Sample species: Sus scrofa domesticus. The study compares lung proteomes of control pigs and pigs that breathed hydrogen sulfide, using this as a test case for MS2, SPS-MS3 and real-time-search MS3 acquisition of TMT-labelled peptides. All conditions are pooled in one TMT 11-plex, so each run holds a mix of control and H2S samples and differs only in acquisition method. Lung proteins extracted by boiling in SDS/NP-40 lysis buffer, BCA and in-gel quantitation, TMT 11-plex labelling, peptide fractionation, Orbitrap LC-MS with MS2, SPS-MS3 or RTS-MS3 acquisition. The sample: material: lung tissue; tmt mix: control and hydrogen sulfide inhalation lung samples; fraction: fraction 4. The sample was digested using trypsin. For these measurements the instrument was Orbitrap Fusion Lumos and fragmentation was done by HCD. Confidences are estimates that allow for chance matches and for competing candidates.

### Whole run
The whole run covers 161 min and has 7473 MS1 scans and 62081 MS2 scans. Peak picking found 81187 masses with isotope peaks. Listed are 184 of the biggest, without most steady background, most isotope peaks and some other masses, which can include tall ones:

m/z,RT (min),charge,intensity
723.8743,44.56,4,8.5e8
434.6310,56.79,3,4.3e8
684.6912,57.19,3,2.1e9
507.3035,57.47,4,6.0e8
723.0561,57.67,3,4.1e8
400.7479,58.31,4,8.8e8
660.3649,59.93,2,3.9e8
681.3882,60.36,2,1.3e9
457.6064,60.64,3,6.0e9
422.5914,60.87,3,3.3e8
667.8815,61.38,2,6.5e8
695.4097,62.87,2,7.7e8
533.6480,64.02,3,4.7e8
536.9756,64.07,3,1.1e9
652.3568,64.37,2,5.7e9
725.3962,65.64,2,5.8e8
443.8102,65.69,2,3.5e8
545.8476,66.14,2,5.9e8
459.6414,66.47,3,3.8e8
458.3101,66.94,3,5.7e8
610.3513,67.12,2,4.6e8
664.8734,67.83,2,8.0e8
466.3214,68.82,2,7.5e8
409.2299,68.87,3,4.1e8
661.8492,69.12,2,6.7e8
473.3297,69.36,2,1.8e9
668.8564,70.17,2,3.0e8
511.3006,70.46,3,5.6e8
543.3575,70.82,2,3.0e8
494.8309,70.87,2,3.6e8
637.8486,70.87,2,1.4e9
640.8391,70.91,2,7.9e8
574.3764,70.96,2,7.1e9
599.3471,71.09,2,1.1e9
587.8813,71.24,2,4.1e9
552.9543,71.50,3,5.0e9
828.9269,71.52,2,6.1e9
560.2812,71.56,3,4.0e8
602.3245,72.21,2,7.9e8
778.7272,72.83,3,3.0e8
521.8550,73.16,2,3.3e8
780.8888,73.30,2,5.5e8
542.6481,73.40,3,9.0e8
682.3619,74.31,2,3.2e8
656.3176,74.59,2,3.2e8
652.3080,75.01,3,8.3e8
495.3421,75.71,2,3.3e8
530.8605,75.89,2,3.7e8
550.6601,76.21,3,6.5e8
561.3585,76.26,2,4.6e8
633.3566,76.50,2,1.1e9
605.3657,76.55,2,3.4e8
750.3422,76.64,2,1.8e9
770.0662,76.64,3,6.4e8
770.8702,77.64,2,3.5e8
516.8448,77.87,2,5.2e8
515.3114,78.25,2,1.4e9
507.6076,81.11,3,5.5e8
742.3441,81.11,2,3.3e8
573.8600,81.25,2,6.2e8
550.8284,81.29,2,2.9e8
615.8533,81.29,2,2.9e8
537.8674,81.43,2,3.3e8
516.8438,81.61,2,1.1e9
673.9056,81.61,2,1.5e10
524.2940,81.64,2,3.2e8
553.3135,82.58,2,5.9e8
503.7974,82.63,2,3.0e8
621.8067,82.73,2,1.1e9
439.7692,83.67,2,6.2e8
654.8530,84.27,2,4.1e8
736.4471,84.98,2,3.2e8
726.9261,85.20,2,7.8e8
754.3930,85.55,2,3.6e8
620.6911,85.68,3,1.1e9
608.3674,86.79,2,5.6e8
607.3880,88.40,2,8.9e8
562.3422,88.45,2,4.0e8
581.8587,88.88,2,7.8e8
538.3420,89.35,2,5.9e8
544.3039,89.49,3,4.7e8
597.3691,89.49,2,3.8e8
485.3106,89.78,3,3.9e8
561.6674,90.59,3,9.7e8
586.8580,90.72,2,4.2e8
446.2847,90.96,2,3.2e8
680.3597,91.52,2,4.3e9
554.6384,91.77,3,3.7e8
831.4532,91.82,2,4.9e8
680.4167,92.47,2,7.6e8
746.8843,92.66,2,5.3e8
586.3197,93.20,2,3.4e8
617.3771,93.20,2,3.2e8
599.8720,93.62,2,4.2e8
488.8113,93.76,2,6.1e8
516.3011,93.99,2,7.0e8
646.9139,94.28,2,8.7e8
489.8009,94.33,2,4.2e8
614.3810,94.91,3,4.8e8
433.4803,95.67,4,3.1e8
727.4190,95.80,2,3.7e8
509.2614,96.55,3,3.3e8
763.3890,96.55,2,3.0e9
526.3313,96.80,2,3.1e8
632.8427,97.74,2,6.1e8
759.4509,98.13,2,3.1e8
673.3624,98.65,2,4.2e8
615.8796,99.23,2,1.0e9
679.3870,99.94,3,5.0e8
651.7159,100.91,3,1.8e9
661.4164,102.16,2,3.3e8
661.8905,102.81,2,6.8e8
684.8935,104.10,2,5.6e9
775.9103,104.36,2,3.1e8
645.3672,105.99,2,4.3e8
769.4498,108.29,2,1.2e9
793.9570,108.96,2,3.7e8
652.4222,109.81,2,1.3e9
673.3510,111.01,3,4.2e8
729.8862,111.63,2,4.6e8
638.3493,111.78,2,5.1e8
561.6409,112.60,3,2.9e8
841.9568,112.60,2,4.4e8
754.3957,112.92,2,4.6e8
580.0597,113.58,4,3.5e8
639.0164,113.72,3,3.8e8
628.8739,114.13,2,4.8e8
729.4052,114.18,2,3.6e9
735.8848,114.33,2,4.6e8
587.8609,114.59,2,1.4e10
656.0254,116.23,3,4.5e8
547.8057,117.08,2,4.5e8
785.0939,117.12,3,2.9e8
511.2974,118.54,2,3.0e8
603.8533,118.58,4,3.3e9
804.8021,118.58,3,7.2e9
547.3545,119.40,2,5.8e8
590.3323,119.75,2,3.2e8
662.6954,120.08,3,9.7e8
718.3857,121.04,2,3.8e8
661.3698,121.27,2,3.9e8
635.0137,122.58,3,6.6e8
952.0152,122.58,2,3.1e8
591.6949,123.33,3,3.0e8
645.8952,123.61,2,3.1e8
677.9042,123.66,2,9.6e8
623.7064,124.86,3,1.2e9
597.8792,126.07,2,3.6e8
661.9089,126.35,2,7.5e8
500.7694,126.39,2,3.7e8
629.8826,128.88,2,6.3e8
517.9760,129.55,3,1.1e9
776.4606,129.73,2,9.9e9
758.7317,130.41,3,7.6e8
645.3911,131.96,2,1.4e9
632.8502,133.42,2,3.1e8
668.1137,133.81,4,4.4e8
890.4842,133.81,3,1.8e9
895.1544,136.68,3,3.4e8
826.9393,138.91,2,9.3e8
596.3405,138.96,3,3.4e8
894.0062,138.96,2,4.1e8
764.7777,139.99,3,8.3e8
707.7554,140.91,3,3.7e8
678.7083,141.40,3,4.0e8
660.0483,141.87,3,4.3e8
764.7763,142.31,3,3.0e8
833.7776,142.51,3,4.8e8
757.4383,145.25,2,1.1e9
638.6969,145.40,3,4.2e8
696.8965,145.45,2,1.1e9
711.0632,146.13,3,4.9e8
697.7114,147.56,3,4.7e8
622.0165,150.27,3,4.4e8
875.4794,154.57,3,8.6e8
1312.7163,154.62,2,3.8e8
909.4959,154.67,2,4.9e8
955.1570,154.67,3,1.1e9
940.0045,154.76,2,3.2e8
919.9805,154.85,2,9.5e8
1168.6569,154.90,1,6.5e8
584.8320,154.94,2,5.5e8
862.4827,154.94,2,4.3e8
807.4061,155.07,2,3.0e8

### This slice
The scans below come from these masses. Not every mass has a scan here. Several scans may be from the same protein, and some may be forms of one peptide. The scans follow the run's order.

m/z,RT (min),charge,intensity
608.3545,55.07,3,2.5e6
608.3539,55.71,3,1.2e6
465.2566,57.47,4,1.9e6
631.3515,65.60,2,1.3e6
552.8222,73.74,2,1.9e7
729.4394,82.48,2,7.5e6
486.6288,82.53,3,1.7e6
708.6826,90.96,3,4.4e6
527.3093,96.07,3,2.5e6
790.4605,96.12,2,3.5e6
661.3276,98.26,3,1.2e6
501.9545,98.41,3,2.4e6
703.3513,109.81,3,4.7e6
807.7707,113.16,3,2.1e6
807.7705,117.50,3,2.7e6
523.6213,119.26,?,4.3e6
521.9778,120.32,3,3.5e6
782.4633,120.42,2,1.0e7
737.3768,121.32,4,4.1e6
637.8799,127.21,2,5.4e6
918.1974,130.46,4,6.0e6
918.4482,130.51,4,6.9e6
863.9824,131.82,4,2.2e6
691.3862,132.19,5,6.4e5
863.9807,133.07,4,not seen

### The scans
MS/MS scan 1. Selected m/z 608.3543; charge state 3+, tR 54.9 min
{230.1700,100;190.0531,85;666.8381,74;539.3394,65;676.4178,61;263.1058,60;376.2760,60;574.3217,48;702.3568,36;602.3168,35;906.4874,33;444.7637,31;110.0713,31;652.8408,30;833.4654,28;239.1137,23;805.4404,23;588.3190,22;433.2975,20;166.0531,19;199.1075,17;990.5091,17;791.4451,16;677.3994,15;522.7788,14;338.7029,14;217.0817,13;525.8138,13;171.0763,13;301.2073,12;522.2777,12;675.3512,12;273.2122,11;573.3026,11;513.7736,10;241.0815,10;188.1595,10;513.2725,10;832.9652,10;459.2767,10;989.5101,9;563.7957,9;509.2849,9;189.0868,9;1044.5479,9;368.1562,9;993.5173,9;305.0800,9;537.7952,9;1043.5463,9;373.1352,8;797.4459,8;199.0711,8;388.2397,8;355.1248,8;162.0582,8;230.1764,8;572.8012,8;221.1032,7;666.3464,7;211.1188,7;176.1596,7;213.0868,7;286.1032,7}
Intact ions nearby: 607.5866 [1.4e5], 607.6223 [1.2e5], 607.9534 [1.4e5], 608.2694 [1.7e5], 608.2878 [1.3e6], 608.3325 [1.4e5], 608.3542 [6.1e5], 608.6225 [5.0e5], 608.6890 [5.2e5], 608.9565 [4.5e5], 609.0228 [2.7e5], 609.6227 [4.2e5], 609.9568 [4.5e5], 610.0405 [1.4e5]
Candidate: [TMT6plex]-ASASEK[TMT6plex]N[Deamidated]GSVGK[TMT6plex] [0.98]
Fragment matches: whole tag at 230.1700, y5 at 676.4178, y1 at 376.2760, b7^2 at 574.3217, y2 at 433.2975, y6 at 791.4451, b1 at 301.2073, b5 at 675.3512, a1 at 273.2122, b3 at 459.2767, b2 at 388.2397

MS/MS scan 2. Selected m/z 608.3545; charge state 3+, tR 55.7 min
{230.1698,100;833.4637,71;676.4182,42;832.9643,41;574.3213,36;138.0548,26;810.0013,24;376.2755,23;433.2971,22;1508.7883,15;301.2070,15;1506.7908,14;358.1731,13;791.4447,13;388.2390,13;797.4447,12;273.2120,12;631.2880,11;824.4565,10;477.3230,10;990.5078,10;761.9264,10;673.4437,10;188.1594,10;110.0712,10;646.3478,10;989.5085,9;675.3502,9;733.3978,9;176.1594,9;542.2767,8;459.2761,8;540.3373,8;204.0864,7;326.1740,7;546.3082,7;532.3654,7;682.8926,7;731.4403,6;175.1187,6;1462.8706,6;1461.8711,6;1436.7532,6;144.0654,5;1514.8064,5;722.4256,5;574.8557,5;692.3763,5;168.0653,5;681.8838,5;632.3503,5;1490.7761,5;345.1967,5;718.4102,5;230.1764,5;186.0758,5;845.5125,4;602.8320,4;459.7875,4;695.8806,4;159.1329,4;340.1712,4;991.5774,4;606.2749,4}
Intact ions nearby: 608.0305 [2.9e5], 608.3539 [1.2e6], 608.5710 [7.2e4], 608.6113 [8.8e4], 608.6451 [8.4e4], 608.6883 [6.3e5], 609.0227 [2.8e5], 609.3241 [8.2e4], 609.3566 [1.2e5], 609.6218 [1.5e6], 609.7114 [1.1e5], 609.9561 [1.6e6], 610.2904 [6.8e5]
Same precursor as scan 1. The peaks in common include scan 1's b2, b3, b5, b7^2, y1, y2, y5 and y6.
Candidate: [TMT6plex]-ASASEK[TMT6plex]N[Deamidated]GSVGK[TMT6plex] [0.99]
Fragment matches: whole tag at 230.1698, y5 at 676.4182, b7^2 at 574.3213, y1 at 376.2755, y2 at 433.2971, b1 at 301.2070, y6 at 791.4447, b2 at 388.2390, a1 at 273.2120, y11^2 at 761.9264, b9^2 at 646.3478, b5 at 675.3502, b3 at 459.2761, b4 at 546.3082, y3 at 532.3654, y9^2 at 682.8926, y7^2 at 574.8557, y10^2 at 718.4102, b8^2 at 602.8320, b10^2 at 695.8806

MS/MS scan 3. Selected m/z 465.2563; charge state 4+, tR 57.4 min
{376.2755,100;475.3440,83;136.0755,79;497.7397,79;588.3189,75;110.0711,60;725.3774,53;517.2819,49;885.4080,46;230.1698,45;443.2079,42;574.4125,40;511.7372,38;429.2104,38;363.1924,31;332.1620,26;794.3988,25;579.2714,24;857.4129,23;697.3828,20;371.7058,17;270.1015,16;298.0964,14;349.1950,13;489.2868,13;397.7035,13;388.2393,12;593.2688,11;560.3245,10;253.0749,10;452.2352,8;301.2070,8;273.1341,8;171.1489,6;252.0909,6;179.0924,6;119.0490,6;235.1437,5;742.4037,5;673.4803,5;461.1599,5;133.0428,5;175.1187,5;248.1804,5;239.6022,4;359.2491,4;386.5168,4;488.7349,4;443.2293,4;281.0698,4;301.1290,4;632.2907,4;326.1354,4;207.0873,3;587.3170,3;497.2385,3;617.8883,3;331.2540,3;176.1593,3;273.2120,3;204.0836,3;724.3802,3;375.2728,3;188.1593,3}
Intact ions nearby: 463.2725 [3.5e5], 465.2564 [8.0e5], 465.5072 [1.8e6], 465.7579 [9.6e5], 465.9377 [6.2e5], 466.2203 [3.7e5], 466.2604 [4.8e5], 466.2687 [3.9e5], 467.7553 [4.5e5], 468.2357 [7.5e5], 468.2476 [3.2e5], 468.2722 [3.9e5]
Candidate: [TMT6plex]-ASEAHC[Carbamidomethyl]HYVVVK[TMT6plex] [0.99]
Fragment matches: y1 at 376.2755, y2 at 475.3440, immonium Y at 136.0755, b4 at 588.3189, immonium H at 110.0711, b5 at 725.3774, b3 at 517.2819, b6 at 885.4080, whole tag at 230.1698, b6^2 at 443.2079, y3 at 574.4125, b7^2 at 511.7372, b5^2 at 363.1924, a6 at 857.4129, a5 at 697.3828, internal-HC[Carbamidomethyl]-CO at 270.1015, internal-HC[Carbamidomethyl] at 298.0964, a3 at 489.2868, b2 at 388.2393, b8^2 at 593.2688, a4 at 560.3245, b1 at 301.2070, internal-HY-CO at 273.1341, y4 at 673.4803, internal-C[Carbamidomethyl]HY at 461.1599, immonium C(cam) at 133.0428, y1-NH3 at 359.2491, internal-HY at 301.1290, a1 at 273.2120

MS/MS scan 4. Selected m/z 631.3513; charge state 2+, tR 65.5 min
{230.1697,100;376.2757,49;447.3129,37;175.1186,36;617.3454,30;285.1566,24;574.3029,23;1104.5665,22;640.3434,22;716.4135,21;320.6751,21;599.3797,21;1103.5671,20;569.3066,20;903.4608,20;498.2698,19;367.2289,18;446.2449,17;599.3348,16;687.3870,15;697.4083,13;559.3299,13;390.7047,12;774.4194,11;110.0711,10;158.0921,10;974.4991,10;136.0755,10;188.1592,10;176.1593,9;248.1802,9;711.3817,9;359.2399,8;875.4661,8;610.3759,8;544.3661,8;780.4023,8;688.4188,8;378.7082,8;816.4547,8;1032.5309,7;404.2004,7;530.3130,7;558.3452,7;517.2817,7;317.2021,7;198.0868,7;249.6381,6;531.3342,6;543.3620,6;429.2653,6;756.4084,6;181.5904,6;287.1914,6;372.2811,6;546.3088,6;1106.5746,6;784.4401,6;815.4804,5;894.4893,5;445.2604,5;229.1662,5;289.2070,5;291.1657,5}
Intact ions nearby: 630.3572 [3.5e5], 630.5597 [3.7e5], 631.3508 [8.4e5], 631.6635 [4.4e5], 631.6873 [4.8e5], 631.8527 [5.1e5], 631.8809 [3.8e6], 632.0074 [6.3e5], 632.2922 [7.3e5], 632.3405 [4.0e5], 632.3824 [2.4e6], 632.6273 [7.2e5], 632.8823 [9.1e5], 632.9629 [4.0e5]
Candidate: [TMT6plex]-SEIQSEALR [0.99]
Fragment matches: whole tag at 230.1697, y1 at 175.1186, b6 at 903.4608, b2 at 446.2449, b4 at 687.3870, b3 at 559.3299, b5 at 774.4194, y1-NH3 at 158.0921, b7 at 974.4991, y3 at 359.2399, a6 at 875.4661, y7 at 816.4547, b1 at 317.2021, a3 at 531.3342, b5-H2O at 756.4084, a1 at 289.2070
Probable co-eluting peptide: [TMT6plex]-AGATSVVNSSGGTQAK[TMT6plex] (3+), giving y1 at 376.2757, b3 at 429.2653, y2 at 447.3129, b4 at 530.3130, b5 at 617.3454, b6 at 716.4135, b7 at 815.4804

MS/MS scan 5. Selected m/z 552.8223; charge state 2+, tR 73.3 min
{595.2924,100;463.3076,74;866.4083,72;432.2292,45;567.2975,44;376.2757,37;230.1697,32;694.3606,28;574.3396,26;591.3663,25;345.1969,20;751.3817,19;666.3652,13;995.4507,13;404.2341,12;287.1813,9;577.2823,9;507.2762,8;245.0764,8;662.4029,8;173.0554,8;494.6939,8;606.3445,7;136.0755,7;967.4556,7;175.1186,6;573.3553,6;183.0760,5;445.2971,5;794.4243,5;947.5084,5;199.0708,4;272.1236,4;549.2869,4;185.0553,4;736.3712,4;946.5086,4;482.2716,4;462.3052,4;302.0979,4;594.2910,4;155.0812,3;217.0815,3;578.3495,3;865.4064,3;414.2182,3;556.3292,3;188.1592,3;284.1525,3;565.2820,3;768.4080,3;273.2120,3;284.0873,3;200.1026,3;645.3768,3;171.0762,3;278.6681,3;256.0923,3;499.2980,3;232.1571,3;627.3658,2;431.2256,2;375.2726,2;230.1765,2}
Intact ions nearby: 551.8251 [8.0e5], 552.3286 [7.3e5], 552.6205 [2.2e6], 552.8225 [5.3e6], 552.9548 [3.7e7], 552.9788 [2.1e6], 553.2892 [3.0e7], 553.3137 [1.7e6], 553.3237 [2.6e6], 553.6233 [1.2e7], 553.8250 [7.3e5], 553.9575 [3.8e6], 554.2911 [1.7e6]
Candidate: no reliable match

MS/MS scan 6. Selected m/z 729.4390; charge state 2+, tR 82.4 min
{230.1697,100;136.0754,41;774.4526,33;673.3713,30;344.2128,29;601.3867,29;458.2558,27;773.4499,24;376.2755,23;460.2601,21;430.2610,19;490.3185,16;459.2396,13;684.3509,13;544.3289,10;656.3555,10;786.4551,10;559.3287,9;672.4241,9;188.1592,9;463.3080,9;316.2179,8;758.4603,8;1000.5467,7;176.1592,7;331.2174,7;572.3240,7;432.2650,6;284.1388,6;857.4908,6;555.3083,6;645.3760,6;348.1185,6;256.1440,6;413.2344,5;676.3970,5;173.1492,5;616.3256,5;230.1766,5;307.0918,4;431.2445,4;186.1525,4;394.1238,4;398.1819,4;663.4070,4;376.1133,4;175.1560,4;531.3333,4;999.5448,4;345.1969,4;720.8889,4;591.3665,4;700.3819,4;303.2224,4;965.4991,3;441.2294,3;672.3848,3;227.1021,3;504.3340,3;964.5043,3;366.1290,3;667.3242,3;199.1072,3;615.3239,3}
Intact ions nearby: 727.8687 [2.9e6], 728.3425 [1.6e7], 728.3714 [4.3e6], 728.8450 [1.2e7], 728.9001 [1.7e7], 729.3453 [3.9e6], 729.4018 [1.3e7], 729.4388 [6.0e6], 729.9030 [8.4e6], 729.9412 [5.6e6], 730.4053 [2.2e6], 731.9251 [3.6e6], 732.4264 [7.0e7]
Candidate: [TMT6plex]-TEVNIAPGAK[TMT6plex] [0.99]
Fragment matches: whole tag at 230.1697, b4 at 673.3713, y4 at 601.3867, y1 at 376.2755, b2 at 460.2601, b5 at 786.4551, b3 at 559.3287, y5 at 672.4241, a5 at 758.4603, b1 at 331.2174, a2 at 432.2650, b6 at 857.4908, a4 at 645.3760, a3 at 531.3333, a1 at 303.2224, y3 at 504.3340
Probable co-eluting peptide: [TMT6plex]-NNPEPWNK[TMT6plex] (2+), giving b2 at 458.2558, y2 at 490.3185, b3 at 555.3083, y3 at 676.3970, b4 at 684.3509, y4 at 773.4499, y6 at 999.5448

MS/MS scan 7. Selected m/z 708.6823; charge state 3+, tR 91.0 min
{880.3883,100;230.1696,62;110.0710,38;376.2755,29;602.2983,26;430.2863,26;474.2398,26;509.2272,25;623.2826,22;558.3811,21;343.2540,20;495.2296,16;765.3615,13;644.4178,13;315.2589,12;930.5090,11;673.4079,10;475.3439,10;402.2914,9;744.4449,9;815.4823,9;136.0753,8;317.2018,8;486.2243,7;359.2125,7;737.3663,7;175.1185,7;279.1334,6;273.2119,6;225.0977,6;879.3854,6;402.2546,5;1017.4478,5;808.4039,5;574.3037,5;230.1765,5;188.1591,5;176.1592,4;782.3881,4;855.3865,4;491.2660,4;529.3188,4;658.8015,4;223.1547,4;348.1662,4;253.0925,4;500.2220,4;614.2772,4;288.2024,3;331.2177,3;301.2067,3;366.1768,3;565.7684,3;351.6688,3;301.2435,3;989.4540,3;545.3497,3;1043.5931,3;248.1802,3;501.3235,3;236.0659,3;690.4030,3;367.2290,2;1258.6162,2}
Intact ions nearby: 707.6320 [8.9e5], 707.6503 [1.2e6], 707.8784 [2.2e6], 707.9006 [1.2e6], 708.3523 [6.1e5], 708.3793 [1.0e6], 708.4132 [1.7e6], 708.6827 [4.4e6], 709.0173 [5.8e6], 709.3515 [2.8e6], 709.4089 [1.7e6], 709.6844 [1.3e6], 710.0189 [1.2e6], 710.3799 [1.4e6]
Candidate: [TMT6plex]-EDQYDHLDAADM[Oxidation]VK[TMT6plex] [0.99]
Fragment matches: b5 at 880.3883, whole tag at 230.1696, immonium H at 110.0710, y1 at 376.2755, b3 at 602.2983, b2 at 474.2398, b6^2 at 509.2272, b8^2 at 623.2826, y3-CH4SO at 558.3811, b4 at 765.3615, y7-CH4SO at 930.5090, y4-CH4SO at 673.4079, y2 at 475.3439, y5-CH4SO at 744.4449, y6-CH4SO at 815.4823, immonium Y at 136.0753, b1 at 359.2125, a4 at 737.3663, internal-DH-CO at 225.0977, b6 at 1017.4478, a3 at 574.3037, b9^2 at 658.8015, internal-DH at 253.0925, b6-H2O^2 at 500.2220, b8-H2O^2 at 614.2772, a1 at 331.2177, internal-DHL at 366.1768, b7^2 at 565.7684, a6 at 989.4540, y8-CH4SO at 1043.5931

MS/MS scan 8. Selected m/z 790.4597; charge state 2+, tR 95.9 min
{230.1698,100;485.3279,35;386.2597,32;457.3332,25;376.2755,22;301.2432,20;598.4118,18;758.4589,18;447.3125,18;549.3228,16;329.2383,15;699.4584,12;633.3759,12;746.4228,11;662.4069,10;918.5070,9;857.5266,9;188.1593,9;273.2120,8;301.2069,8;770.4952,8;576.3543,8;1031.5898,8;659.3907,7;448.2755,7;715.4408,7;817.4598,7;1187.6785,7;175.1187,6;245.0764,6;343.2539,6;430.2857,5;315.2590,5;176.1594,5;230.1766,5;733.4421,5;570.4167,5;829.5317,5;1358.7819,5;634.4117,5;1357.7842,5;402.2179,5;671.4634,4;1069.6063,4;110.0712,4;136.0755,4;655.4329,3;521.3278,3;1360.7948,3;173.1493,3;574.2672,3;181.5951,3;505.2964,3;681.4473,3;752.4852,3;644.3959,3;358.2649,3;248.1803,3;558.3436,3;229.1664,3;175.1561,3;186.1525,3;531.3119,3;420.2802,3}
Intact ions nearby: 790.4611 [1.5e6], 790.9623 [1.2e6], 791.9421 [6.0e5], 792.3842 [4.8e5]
Candidate: [TMT6plex]-VGVLTASM[Oxidation]EAK[TMT6plex] [0.99]
Fragment matches: whole tag at 230.1698, b3 at 485.3279, b2 at 386.2597, a3 at 457.3332, y1 at 376.2755, a1 at 301.2432, b4 at 598.4118, parent-CH4SO^2 at 758.4589, y2 at 447.3125, b1 at 329.2383, b5 at 699.4584, y5-CH4SO at 746.4228, y7-CH4SO at 918.5070, b7 at 857.5266, b6 at 770.4952, y3 at 576.3543, y8-CH4SO at 1031.5898, y4-CH4SO at 659.3907, y6-CH4SO at 817.4598, y10-CH4SO at 1187.6785, y2-NH3 at 430.2857, a4 at 570.4167, a7 at 829.5317, a5 at 671.4634, b9-CH4SO at 1069.6063, b5-H2O at 681.4473, b6-H2O at 752.4852, a2 at 358.2649, y3-H2O at 558.3436

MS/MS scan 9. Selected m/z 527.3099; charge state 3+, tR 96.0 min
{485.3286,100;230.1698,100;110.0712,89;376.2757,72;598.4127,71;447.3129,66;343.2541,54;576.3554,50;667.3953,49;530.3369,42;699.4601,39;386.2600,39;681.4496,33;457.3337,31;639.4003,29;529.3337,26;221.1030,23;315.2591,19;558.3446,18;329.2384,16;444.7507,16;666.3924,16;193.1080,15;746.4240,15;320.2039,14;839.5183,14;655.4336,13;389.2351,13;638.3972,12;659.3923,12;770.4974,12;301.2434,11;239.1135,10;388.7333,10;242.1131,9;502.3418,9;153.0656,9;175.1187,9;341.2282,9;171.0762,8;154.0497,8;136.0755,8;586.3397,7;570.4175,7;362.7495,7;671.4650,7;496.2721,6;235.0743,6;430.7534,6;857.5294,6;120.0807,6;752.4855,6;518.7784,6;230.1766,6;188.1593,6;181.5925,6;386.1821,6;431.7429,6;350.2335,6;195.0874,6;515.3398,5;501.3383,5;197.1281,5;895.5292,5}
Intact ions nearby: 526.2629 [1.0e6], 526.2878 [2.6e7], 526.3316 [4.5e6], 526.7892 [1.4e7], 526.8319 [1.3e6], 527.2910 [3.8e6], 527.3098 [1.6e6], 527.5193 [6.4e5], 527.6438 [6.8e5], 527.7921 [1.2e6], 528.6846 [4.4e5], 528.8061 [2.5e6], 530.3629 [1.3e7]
Same neutral mass as scan 8, at another charge and at about the same time. Shared peaks include that scan's b3, b4, b5, b6, b7, y1, y2 and y3.
Candidate: [TMT6plex]-VGVLTASM[Oxidation]EAK[TMT6plex] [0.99]
Fragment matches: b3 at 485.3286, whole tag at 230.1698, y1 at 376.2757, b4 at 598.4127, y2 at 447.3129, y3 at 576.3554, b5 at 699.4601, b2 at 386.2600, b5-H2O at 681.4496, a3 at 457.3337, y3-H2O at 558.3446, b1 at 329.2384, y5-CH4SO at 746.4240, b7-H2O at 839.5183, y4-CH4SO at 659.3923, b6 at 770.4974, a1 at 301.2434, a4 at 570.4175, a5 at 671.4650, internal-SM[Oxidation] at 235.0743, b7 at 857.5294, b6-H2O at 752.4855

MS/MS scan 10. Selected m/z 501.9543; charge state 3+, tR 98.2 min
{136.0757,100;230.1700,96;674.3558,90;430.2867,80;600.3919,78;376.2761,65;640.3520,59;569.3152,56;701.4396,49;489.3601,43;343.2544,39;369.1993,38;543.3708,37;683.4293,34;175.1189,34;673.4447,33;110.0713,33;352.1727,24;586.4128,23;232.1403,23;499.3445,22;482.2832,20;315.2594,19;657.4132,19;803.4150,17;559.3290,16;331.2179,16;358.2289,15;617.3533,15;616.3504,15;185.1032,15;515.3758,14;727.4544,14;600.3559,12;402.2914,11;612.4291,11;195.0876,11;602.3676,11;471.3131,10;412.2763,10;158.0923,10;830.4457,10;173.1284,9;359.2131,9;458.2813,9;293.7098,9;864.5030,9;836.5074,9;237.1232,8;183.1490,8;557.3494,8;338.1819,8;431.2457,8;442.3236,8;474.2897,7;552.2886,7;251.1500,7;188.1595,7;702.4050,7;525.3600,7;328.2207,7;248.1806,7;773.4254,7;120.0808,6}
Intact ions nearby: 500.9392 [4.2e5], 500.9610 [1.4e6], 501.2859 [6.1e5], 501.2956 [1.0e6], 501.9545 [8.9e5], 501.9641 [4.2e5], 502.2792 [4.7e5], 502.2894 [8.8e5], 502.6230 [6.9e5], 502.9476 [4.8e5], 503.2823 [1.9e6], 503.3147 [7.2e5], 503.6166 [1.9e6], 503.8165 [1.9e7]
Candidate: [TMT6plex]-LSLGTYASLHGR [0.99]
Fragment matches: immonium Y at 136.0757, whole tag at 230.1700, b2 at 430.2867, b4 at 600.3919, y6 at 640.3520, y5 at 569.3152, b5 at 701.4396, b1 at 343.2544, y3 at 369.1993, b3 at 543.3708, b5-H2O at 683.4293, y1 at 175.1189, a5 at 673.4447, immonium H at 110.0713, y3-NH3 at 352.1727, y2 at 232.1403, y4 at 482.2832, a1 at 315.2594, y7 at 803.4150, y3^2 at 185.1032, a3 at 515.3758, a2 at 402.2914, internal-HG at 195.0876, b2-H2O at 412.2763, y1-NH3 at 158.0923, b6 at 864.5030, a6 at 836.5074, internal-SLH at 338.1819, y5-NH3 at 552.2886, internal-LH at 251.1500, b3-H2O at 525.3600

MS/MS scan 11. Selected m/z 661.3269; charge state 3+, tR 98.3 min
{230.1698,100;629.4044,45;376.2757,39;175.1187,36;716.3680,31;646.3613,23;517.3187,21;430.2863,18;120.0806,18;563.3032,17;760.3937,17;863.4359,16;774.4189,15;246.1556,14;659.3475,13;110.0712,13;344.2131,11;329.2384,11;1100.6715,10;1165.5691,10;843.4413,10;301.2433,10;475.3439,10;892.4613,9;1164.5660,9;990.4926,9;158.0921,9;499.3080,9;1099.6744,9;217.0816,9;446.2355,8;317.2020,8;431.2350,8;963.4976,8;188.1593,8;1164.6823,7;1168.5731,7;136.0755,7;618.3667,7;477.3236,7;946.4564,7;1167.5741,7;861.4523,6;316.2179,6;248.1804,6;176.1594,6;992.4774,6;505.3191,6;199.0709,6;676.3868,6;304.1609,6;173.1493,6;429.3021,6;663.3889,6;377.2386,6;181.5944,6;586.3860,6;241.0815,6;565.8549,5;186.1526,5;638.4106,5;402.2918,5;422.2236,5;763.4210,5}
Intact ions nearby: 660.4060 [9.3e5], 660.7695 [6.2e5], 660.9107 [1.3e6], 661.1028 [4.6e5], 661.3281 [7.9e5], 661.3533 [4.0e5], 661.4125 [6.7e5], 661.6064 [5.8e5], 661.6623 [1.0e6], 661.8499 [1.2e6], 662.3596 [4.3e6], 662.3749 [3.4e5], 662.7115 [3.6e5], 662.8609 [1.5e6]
Candidate: [TMT6plex]-SLSEQSEEFGGGVAAER [0.99]
Fragment matches: whole tag at 230.1698, y1 at 175.1187, y8 at 716.3680, b4 at 646.3613, b3 at 517.3187, b2 at 430.2863, immonium F at 120.0806, y9 at 863.4359, b5 at 774.4189, y7 at 659.3475, b6-H2O at 843.4413, b7 at 990.4926, y1-NH3 at 158.0921, b3-H2O at 499.3080, y4 at 446.2355, b1 at 317.2020, a4 at 618.3667, b6 at 861.4523, y10 at 992.4774, y2 at 304.1609, a2 at 402.2918

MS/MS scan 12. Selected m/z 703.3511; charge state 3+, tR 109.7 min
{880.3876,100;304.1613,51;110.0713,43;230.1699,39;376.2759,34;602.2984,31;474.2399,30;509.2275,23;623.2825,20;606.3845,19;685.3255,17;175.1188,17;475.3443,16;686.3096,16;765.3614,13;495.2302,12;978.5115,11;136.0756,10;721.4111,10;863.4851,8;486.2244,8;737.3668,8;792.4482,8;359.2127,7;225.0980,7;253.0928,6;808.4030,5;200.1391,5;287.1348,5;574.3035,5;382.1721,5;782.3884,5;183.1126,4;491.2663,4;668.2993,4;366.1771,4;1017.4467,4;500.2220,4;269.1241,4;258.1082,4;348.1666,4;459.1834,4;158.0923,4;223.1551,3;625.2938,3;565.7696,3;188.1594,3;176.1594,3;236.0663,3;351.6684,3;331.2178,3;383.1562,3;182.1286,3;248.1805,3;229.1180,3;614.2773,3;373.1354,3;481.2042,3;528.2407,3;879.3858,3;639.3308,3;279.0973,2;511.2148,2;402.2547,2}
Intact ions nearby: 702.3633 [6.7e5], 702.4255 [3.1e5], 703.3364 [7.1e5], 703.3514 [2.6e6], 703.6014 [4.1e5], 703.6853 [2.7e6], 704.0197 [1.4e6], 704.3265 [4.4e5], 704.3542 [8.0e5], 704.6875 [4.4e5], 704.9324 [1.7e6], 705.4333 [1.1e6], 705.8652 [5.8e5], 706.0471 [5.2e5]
Against scan 7, this peptide measures about 15.99 Da lighter. Shared peaks include scan 7's b4, b5, b6, b6^2, b7^2, b8^2, y1 and y2.
Candidate: [TMT6plex]-EDQYDHLDAADMVK[TMT6plex] [0.99]
Fragment matches: b5 at 880.3876, immonium H at 110.0713, whole tag at 230.1699, y1 at 376.2759, b3 at 602.2984, b2 at 474.2399, b6^2 at 509.2275, b8^2 at 623.2825, y3 at 606.3845, y2 at 475.3443, b4 at 765.3614, y7 at 978.5115, immonium Y at 136.0756, y4 at 721.4111, y6 at 863.4851, a4 at 737.3668, y5 at 792.4482, b1 at 359.2127, internal-DH-CO at 225.0980, internal-DH at 253.0928, a3 at 574.3035, internal-DHL at 366.1771, b6 at 1017.4467, b6-H2O^2 at 500.2220, internal-DAA at 258.1082, b7^2 at 565.7696, a1 at 331.2178, internal-LD at 229.1180, b8-H2O^2 at 614.2773, internal-DAAD at 373.1354, internal-DHLD at 481.2042, internal-YD at 279.0973

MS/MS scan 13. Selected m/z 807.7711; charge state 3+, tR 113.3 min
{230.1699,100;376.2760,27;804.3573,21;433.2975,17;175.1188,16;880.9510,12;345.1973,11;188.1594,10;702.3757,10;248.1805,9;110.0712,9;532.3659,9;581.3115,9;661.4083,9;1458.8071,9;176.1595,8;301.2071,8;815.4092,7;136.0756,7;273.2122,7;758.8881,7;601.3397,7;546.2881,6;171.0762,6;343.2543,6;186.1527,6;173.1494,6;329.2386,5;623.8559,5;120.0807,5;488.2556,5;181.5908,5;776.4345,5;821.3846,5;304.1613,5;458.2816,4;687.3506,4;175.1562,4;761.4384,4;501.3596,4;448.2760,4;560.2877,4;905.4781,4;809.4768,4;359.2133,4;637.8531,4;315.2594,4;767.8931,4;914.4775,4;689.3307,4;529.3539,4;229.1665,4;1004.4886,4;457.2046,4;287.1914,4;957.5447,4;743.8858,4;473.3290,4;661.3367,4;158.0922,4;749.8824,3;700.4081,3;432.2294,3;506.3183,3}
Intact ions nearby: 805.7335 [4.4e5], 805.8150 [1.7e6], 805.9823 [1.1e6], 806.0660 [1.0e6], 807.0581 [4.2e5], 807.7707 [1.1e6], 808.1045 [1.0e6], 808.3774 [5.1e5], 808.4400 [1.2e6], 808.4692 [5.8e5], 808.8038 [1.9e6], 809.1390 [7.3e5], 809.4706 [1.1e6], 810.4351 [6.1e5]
Candidate: [TMT6plex]-N[Deamidated]SQEDK[TMT6plex]IELEDEVGK[TMT6plex] [0.99]
Fragment matches: whole tag at 230.1699, y1 at 376.2760, b5 at 804.3573, y2 at 433.2975, b11^2 at 880.9510, b1 at 345.1973, b8^2 at 702.3757, y3 at 532.3659, b6^2 at 581.3115, y4 at 661.4083, y5 at 776.4345, b3 at 560.2877, y6 at 905.4781, y10^2 at 809.4768, b7^2 at 637.8531, b4 at 689.3307, a4 at 661.3367, b2 at 432.2294

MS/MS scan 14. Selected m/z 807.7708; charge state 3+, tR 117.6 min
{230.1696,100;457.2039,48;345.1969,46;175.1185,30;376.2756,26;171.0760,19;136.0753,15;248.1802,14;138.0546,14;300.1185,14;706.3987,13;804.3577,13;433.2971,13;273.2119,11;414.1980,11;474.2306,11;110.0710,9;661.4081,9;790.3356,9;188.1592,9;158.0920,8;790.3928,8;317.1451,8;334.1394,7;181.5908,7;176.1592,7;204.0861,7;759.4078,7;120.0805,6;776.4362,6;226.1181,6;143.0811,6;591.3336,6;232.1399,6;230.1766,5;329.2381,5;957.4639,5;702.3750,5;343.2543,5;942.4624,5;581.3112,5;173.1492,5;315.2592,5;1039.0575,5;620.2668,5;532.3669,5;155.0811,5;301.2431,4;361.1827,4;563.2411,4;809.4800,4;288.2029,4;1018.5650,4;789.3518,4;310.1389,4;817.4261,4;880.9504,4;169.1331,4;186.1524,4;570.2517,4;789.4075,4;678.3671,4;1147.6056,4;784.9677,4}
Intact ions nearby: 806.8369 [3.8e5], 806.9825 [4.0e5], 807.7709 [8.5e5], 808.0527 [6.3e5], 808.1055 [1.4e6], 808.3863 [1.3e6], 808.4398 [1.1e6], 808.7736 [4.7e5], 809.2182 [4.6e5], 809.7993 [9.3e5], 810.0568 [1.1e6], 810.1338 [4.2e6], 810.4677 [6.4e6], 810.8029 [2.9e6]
The same precursor as scan 13, but 4 min later. Recurring here: that scan's b8^2, b11^2, y1, y2, y3, y4, y5 and y10^2.
Candidate: [TMT6plex]-N[Deamidated]SQEDK[TMT6plex]IELEDEVGK[TMT6plex] [0.99]
Fragment matches: whole tag at 230.1696, b1 at 345.1969, y1 at 376.2756, b5 at 804.3577, y2 at 433.2971, y4 at 661.4081, y5-NH3 at 759.4078, y5 at 776.4362, b8^2 at 702.3750, b6^2 at 581.3112, y14^2 at 1039.0575, y3 at 532.3669, y10^2 at 809.4800, y7 at 1018.5650, b11^2 at 880.9504, y8 at 1147.6056

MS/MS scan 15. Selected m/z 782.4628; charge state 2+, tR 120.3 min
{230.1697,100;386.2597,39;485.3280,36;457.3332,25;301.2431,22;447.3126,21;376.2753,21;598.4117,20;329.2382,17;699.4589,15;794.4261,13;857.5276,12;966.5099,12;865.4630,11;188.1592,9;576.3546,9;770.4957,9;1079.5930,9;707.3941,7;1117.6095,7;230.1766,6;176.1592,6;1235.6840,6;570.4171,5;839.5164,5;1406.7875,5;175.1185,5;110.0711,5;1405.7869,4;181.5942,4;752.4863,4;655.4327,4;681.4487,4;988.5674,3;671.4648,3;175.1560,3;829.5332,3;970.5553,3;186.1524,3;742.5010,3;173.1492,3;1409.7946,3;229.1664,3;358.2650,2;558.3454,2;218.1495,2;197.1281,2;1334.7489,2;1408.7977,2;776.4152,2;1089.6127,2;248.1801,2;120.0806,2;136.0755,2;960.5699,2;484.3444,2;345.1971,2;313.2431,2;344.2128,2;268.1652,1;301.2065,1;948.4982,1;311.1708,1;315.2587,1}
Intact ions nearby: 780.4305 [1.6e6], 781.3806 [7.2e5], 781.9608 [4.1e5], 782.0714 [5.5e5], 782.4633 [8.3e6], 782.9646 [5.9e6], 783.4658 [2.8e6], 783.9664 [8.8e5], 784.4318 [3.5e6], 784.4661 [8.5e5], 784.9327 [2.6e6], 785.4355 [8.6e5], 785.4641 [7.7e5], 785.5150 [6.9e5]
Compared with scan 8, the neutral mass is about 15.99 Da lighter. Shared peaks include that scan's b3, b4, b5, b6, b7, y1, y2 and y3.
Candidate: [TMT6plex]-VGVLTASMEAK[TMT6plex] [0.99]
Fragment matches: whole tag at 230.1697, b2 at 386.2597, b3 at 485.3280, a3 at 457.3332, a1 at 301.2431, y2 at 447.3126, y1 at 376.2753, b4 at 598.4117, b1 at 329.2382, b5 at 699.4589, y5 at 794.4261, b7 at 857.5276, y7 at 966.5099, y6 at 865.4630, y3 at 576.3546, b6 at 770.4957, y8 at 1079.5930, y4 at 707.3941, b9 at 1117.6095, y10 at 1235.6840, a4 at 570.4171, b7-H2O at 839.5164, b6-H2O at 752.4863, b5-H2O at 681.4487, b8 at 988.5674, a5 at 671.4648, a7 at 829.5332, b8-H2O at 970.5553, a6 at 742.5010, a2 at 358.2650, y3-H2O at 558.3454, y5-H2O at 776.4152, a9 at 1089.6127, a8 at 960.5699, y7-H2O at 948.4982

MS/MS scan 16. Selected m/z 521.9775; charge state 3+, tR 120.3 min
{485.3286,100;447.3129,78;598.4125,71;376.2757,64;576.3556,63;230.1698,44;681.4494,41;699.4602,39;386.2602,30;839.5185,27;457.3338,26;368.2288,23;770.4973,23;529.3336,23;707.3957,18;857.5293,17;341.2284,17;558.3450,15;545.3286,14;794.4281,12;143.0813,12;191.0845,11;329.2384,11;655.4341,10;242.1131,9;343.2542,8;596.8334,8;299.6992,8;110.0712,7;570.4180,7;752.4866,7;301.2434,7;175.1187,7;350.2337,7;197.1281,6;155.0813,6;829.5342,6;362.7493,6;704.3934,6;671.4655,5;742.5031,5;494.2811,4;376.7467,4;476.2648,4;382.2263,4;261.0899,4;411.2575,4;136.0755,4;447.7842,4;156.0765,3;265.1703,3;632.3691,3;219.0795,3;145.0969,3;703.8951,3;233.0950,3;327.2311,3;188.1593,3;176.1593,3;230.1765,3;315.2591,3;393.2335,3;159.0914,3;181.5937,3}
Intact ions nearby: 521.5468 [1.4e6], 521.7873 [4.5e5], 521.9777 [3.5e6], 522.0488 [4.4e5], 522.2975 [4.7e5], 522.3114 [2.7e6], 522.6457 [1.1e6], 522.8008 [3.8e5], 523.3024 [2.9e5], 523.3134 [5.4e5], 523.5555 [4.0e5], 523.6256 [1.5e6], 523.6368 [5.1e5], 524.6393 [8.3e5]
Same neutral mass as scan 15, in a different charge state and at about the same time. The peaks in common include that scan's b5, b6, b7, y1, y2, y3, y4 and y5.
Candidate: [TMT6plex]-VGVLTASMEAK[TMT6plex] [0.99]
Fragment matches: b3 at 485.3286, y2 at 447.3129, b4 at 598.4125, y1 at 376.2757, y3 at 576.3556, whole tag at 230.1698, b5-H2O at 681.4494, b5 at 699.4602, b2 at 386.2602, b7-H2O at 839.5185, a3 at 457.3338, b6 at 770.4973, y4 at 707.3957, b7 at 857.5293, y3-H2O at 558.3450, y5 at 794.4281, internal-SM-CO at 191.0845, b1 at 329.2384, a4 at 570.4180, b6-H2O at 752.4866, a1 at 301.2434, a7 at 829.5342, a5 at 671.4655, a6 at 742.5031, internal-ME at 261.0899, internal-SM at 219.0795, internal-ME-CO at 233.0950

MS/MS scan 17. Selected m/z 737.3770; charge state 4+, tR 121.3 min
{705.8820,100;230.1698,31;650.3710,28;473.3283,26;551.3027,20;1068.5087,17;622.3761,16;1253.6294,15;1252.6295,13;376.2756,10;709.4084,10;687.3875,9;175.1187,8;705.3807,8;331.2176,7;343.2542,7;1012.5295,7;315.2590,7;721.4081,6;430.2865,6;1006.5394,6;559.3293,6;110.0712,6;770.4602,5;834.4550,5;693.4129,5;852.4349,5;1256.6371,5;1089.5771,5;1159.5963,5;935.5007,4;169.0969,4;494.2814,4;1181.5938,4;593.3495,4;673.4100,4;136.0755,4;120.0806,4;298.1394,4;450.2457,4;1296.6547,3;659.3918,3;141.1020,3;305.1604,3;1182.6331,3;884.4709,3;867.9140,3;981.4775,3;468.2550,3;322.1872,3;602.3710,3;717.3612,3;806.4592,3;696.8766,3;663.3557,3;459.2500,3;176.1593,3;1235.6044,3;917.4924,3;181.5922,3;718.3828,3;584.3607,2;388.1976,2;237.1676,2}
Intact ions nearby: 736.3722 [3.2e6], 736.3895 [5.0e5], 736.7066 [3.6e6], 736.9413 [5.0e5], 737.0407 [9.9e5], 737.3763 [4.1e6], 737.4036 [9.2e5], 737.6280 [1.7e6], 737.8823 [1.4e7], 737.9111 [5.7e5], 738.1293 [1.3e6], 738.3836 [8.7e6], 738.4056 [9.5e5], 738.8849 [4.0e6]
Candidate: [TMT6plex]-TVYQYQFHHWN[Deamidated]AEELPAEPK[TMT6plex] [0.95]
Fragment matches: whole tag at 230.1698, y2 at 473.3283, y1 at 376.2756, b1 at 331.2176, b6 at 1012.5295, b4 at 721.4081, b2 at 430.2865, immonium H at 110.0712, y5 at 770.4602, a4 at 693.4129, b7 at 1159.5963, b3 at 593.3495, y4 at 673.4100, immonium Y at 136.0755, immonium F at 120.0806, internal-PAE at 298.1394, b8 at 1296.6547, b5 at 884.4709, b11^2 at 867.9140, y3 at 602.3710, b9^2 at 717.3612, y3-H2O at 584.3607, y2^2 at 237.1676

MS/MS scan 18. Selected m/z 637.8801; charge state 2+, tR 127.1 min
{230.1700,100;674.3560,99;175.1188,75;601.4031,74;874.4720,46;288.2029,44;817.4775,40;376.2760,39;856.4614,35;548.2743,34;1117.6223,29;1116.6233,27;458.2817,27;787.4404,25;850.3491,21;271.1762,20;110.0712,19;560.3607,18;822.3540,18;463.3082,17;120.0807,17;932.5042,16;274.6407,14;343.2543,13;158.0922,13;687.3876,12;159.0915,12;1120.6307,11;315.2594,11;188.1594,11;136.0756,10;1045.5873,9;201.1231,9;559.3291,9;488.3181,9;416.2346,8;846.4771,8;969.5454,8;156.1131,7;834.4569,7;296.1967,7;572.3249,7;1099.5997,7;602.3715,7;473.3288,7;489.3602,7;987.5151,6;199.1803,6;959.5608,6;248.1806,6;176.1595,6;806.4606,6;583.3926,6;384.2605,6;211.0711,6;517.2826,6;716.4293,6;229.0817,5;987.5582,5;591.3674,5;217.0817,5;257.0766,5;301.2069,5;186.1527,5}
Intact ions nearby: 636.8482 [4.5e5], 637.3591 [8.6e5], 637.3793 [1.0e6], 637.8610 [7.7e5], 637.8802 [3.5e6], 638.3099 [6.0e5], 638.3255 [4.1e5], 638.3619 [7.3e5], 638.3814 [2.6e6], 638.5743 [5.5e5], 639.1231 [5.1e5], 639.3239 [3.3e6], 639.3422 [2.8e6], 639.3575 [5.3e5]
Candidate: [TMT6plex]-LDTDISLIR [0.99]
Fragment matches: whole tag at 230.1700, b4 at 674.3560, y1 at 175.1188, y5 at 601.4031, b6 at 874.4720, y2 at 288.2029, y7 at 817.4775, b6-H2O at 856.4614, b2 at 458.2817, b5 at 787.4404, y2-NH3 at 271.1762, y8 at 932.5042, b1 at 343.2543, y1-NH3 at 158.0922, a1 at 315.2594, internal-IS at 201.1231, b3 at 559.3291, y4 at 488.3181, a6 at 846.4771, b7-H2O at 969.5454, a7 at 959.5608, y5-H2O at 583.3926, y3-NH3 at 384.2605, y6 at 716.4293, b7 at 987.5582, internal-DT at 217.0817, y5^2 at 301.2069

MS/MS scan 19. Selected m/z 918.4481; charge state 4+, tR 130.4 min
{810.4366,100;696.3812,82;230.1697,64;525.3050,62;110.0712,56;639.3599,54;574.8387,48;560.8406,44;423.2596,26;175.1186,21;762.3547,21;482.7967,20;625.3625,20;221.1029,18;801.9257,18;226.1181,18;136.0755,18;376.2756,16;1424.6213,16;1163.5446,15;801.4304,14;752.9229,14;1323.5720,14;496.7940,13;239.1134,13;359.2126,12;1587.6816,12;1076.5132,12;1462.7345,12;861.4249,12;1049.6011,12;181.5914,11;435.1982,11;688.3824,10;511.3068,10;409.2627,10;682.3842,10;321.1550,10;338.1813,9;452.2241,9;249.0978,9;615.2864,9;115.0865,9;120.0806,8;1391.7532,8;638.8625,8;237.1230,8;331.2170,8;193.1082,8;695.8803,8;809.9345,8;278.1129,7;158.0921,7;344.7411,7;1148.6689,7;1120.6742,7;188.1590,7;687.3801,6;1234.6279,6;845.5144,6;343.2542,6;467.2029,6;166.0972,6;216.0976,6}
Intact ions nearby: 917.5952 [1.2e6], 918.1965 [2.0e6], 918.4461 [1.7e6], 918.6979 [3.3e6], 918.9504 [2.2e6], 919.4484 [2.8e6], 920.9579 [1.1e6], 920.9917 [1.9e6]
Candidate: [TMT6plex]-EK[TMT6plex]EFGVENLDPQHTYTC[Carbamidomethyl]SSQVFYNYR via the M+1 peak [0.90]
Fragment matches: b10^2 at 810.4366, b8^2 at 696.3812, whole tag at 230.1697, b5^2 at 525.3050, immonium H at 110.0712, b7^2 at 639.3599, b6^2 at 574.8387, b3^2 at 423.2596, y1 at 175.1186, y5 at 762.3547, internal-HT-H2O at 221.1029, b10-NH3^2 at 801.9257, internal-PQ at 226.1181, immonium Y at 136.0755, y11 at 1424.6213, y9 at 1163.5446, b10-H2O^2 at 801.4304, b9^2 at 752.9229, y10 at 1323.5720, b4^2 at 496.7940, internal-HT at 239.1134, b1 at 359.2126, y12 at 1587.6816, y8 at 1076.5132, y6 at 861.4249, b5 at 1049.6011, y3-NH3 at 435.1982, y2-NH3 at 321.1550, y2 at 338.1813, y3 at 452.2241, y4 at 615.2864, immonium F at 120.0806, b8 at 1391.7532, a1 at 331.2170, internal-YN at 278.1129, y1-NH3 at 158.0921, b6 at 1148.6689, a6 at 1120.6742, b8-H2O^2 at 687.3801, b3 at 845.5144, internal-SQ at 216.0976

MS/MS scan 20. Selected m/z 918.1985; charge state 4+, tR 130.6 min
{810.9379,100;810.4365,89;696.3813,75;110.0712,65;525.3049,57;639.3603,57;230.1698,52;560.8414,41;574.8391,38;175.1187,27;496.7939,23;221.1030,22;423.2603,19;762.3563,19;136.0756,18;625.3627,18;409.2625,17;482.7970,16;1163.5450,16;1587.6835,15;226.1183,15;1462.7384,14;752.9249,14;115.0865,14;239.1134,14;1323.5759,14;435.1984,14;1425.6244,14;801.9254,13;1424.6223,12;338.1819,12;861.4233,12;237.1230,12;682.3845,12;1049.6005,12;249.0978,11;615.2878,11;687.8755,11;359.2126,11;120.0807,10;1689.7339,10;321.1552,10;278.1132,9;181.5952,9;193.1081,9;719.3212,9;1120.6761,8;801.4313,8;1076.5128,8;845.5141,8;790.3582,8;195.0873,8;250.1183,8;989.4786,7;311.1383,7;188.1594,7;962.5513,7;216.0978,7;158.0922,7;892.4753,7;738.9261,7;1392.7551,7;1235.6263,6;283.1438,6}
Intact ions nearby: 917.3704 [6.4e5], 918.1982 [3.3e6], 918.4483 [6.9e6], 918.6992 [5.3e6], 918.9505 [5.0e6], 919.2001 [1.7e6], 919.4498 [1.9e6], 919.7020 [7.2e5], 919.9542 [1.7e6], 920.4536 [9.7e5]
Candidate: [TMT6plex]-EK[TMT6plex]EFGVENLDPQHTYTC[Carbamidomethyl]SSQVFYNYR [0.99]
Fragment matches: b10^2 M+1 at 810.9379, b10^2 at 810.4365, b8^2 at 696.3813, immonium H at 110.0712, b5^2 at 525.3049, b7^2 at 639.3603, whole tag at 230.1698, b6^2 at 574.8391, y1 at 175.1187, b4^2 at 496.7939, internal-HT-H2O at 221.1030, b3^2 at 423.2603, y5 at 762.3563, immonium Y at 136.0756, y9 at 1163.5450, y12 at 1587.6835, internal-PQ at 226.1183, b9^2 at 752.9249, internal-HT at 239.1134, y10 at 1323.5759, y3-NH3 at 435.1984, y11 M+1 at 1425.6244, b10-NH3^2 at 801.9254, y11 at 1424.6223, y2 at 338.1819, y6 at 861.4233, b5 at 1049.6005, y4 at 615.2878, b1 at 359.2126, immonium F at 120.0807, y2-NH3 at 321.1552, internal-YN at 278.1132, b10-H2O^2 at 801.4313, y8 at 1076.5128, b3 at 845.5141, internal-YN-CO at 250.1183, y7 at 989.4786, internal-FY at 311.1383, internal-SQ at 216.0978, y1-NH3 at 158.0922, internal-FY-CO at 283.1438

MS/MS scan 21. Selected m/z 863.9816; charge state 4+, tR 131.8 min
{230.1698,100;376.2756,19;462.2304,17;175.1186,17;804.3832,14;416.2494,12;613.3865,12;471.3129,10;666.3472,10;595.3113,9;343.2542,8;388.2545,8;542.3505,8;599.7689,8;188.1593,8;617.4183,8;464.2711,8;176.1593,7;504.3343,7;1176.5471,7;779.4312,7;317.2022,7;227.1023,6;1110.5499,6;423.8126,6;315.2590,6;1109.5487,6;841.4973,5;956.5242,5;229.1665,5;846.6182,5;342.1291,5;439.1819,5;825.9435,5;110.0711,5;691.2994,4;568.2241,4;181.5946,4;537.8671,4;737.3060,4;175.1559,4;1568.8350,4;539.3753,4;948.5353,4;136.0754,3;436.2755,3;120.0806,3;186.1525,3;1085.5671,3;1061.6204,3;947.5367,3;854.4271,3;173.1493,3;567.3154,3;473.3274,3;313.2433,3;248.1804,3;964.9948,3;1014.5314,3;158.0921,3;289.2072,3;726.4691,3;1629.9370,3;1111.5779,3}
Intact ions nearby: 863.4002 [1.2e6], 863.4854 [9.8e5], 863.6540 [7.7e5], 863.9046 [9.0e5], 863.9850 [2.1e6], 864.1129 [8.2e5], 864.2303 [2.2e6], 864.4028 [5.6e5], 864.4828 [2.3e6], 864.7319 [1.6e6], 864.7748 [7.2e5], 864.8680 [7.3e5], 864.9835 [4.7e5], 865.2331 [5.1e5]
Candidate: [TMT6plex]-WPPEDEVSK[TMT6plex]PEAPEDVDLDLK[TMT6plex]K[TMT6plex] [0.90]
Fragment matches: whole tag at 230.1698, y1 at 376.2756, b1 at 416.2494, a1 at 388.2545, y3^2 at 423.8126, y3 at 846.6182, y5^2 at 537.8671, b5 at 854.4271, y10 at 1629.9370

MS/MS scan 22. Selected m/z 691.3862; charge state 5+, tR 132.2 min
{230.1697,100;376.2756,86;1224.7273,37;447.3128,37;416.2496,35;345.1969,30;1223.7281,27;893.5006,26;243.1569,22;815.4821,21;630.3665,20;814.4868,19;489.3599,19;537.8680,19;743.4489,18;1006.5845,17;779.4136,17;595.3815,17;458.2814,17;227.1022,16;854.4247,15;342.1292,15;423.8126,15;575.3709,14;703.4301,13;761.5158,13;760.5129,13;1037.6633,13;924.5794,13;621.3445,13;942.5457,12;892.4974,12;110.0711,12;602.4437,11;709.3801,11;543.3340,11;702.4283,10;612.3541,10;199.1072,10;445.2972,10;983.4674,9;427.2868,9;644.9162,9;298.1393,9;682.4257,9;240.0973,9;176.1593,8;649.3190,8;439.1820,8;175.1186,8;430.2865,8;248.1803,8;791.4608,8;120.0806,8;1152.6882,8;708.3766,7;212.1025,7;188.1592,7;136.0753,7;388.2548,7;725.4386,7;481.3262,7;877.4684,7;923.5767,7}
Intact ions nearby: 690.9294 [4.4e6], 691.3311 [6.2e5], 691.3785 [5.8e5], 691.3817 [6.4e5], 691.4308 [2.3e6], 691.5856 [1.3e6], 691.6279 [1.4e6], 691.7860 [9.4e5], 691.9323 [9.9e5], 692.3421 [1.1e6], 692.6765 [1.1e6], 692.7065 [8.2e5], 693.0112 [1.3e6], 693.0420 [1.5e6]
The same neutral mass as scan 21, at another charge and at about the same time. The peaks in common include that scan's b1, b5, y1, y3^2 and y5^2.
Candidate: [TMT6plex]-WPPEDEVSK[TMT6plex]PEAPEDVDLDLK[TMT6plex]K[TMT6plex] [0.98]
Fragment matches: whole tag at 230.1697, y1 at 376.2756, b1 at 416.2496, y10^2 at 815.4821, y5^2 at 537.8680, y6^2 at 595.3815, b5 at 854.4247, internal-PED at 342.1292, y3^2 at 423.8126, y8^2 at 702.4283, b6 at 983.4674, y7^2 at 644.9162, internal-PEA at 298.1393, internal-PPED at 439.1820, a1 at 388.2548, y4^2 at 481.3262
Probable co-eluting peptide: [TMT6plex]-EALSLAQM[Oxidation]QEQTLQLEQQAK[TMT6plex] (4+), giving y2 at 447.3128, b3 at 543.3340, y3 at 575.3709, b4 at 630.3665, y4 at 703.4301, b5 at 743.4489, b6 at 814.4868, b7 at 942.5457

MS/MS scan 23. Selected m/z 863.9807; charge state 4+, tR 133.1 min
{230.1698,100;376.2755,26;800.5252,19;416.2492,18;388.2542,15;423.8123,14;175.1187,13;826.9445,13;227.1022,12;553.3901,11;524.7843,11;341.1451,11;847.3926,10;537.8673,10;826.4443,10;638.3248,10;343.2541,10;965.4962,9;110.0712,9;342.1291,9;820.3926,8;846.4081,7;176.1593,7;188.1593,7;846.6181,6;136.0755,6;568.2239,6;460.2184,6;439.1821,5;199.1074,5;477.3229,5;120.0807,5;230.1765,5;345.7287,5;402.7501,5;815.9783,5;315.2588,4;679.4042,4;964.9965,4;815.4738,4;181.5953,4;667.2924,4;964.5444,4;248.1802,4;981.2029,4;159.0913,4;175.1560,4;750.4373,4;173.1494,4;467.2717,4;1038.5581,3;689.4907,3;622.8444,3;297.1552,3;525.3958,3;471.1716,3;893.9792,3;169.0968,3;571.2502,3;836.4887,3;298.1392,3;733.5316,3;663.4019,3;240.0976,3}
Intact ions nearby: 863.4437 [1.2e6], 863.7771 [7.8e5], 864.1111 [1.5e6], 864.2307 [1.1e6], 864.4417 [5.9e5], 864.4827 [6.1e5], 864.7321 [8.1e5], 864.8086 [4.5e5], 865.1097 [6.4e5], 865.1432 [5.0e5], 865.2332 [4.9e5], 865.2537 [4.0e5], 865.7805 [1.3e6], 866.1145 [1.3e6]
The same neutral mass as scan 22, at another charge. Shared peaks include scan 22's b1, y1, y3^2, y5^2 and y10^2.
Candidate: [TMT6plex]-WPPEDEVSK[TMT6plex]PEAPEDVDLDLK[TMT6plex]K[TMT6plex] [0.90]
Fragment matches: whole tag at 230.1698, y1 at 376.2755, b1 at 416.2492, a1 at 388.2542, y3^2 at 423.8123, y5^2 at 537.8673, y3 at 846.6181, y10^2 M+1 at 815.9783, y10^2 at 815.4738, immonium W at 159.0913, y2 at 733.5316

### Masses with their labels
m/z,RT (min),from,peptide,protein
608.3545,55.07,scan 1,[TMT6plex]-ASASEK[TMT6plex]N[Deamidated]GSVGK[TMT6plex],LIMA1
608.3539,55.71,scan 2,[TMT6plex]-ASASEK[TMT6plex]N[Deamidated]GSVGK[TMT6plex],LIMA1
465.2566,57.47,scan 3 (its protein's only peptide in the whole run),[TMT6plex]-ASEAHC[Carbamidomethyl]HYVVVK[TMT6plex],ACOX1 (rests on one peptide)
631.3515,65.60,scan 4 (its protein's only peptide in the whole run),[TMT6plex]-SEIQSEALR,THADA (rests on one peptide)
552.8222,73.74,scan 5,unknown,-
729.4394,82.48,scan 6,[TMT6plex]-TEVNIAPGAK[TMT6plex],ITIH2
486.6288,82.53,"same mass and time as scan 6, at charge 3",[TMT6plex]-TEVNIAPGAK[TMT6plex],ITIH2
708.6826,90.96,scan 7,[TMT6plex]-EDQYDHLDAADM[Oxidation]VK[TMT6plex],HSPA4
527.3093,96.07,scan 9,[TMT6plex]-VGVLTASM[Oxidation]EAK[TMT6plex],LIMA1
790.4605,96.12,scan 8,[TMT6plex]-VGVLTASM[Oxidation]EAK[TMT6plex],LIMA1
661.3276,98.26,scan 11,[TMT6plex]-SLSEQSEEFGGGVAAER,LIMA1
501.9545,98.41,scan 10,[TMT6plex]-LSLGTYASLHGR,LIMA1
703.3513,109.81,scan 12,[TMT6plex]-EDQYDHLDAADMVK[TMT6plex],HSPA4
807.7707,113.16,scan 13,[TMT6plex]-N[Deamidated]SQEDK[TMT6plex]IELEDEVGK[TMT6plex],PTPRC
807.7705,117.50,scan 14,[TMT6plex]-N[Deamidated]SQEDK[TMT6plex]IELEDEVGK[TMT6plex],PTPRC
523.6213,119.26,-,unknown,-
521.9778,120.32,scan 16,[TMT6plex]-VGVLTASMEAK[TMT6plex],LIMA1
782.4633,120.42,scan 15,[TMT6plex]-VGVLTASMEAK[TMT6plex],LIMA1
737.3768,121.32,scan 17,[TMT6plex]-TVYQYQFHHWN[Deamidated]AEELPAEPK[TMT6plex],PTPRC
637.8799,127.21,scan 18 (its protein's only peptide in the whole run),[TMT6plex]-LDTDISLIR,NELFCD (rests on one peptide)
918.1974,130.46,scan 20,[TMT6plex]-EK[TMT6plex]EFGVENLDPQHTYTC[Carbamidomethyl]SSQVFYNYR,PTPRC
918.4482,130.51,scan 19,[TMT6plex]-EK[TMT6plex]EFGVENLDPQHTYTC[Carbamidomethyl]SSQVFYNYR via the M+1 peak,PTPRC
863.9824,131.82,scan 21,[TMT6plex]-WPPEDEVSK[TMT6plex]PEAPEDVDLDLK[TMT6plex]K[TMT6plex],LIMA1
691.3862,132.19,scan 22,[TMT6plex]-WPPEDEVSK[TMT6plex]PEAPEDVDLDLK[TMT6plex]K[TMT6plex],LIMA1
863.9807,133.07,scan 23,[TMT6plex]-WPPEDEVSK[TMT6plex]PEAPEDVDLDLK[TMT6plex]K[TMT6plex],LIMA1

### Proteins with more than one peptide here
- Scans 1, 2, 8, 9, 10, 11, 15, 16, 21, 22 and 23: 5 peptides of LIM domain and actin-binding protein 1 (LIMA1, B0KYV5). These scans cover residues 420-431, 497-507, 552-573, 613-629 and 635-646 of its 756 residues.
- Scans 13, 14, 17, 19 and 20: 3 peptides of Receptor-type tyrosine-protein phosphatase C (PTPRC, A0A0B8RZ84). These scans cover residues 207-232, 972-991 and 1096-1110 of its 1162 residues.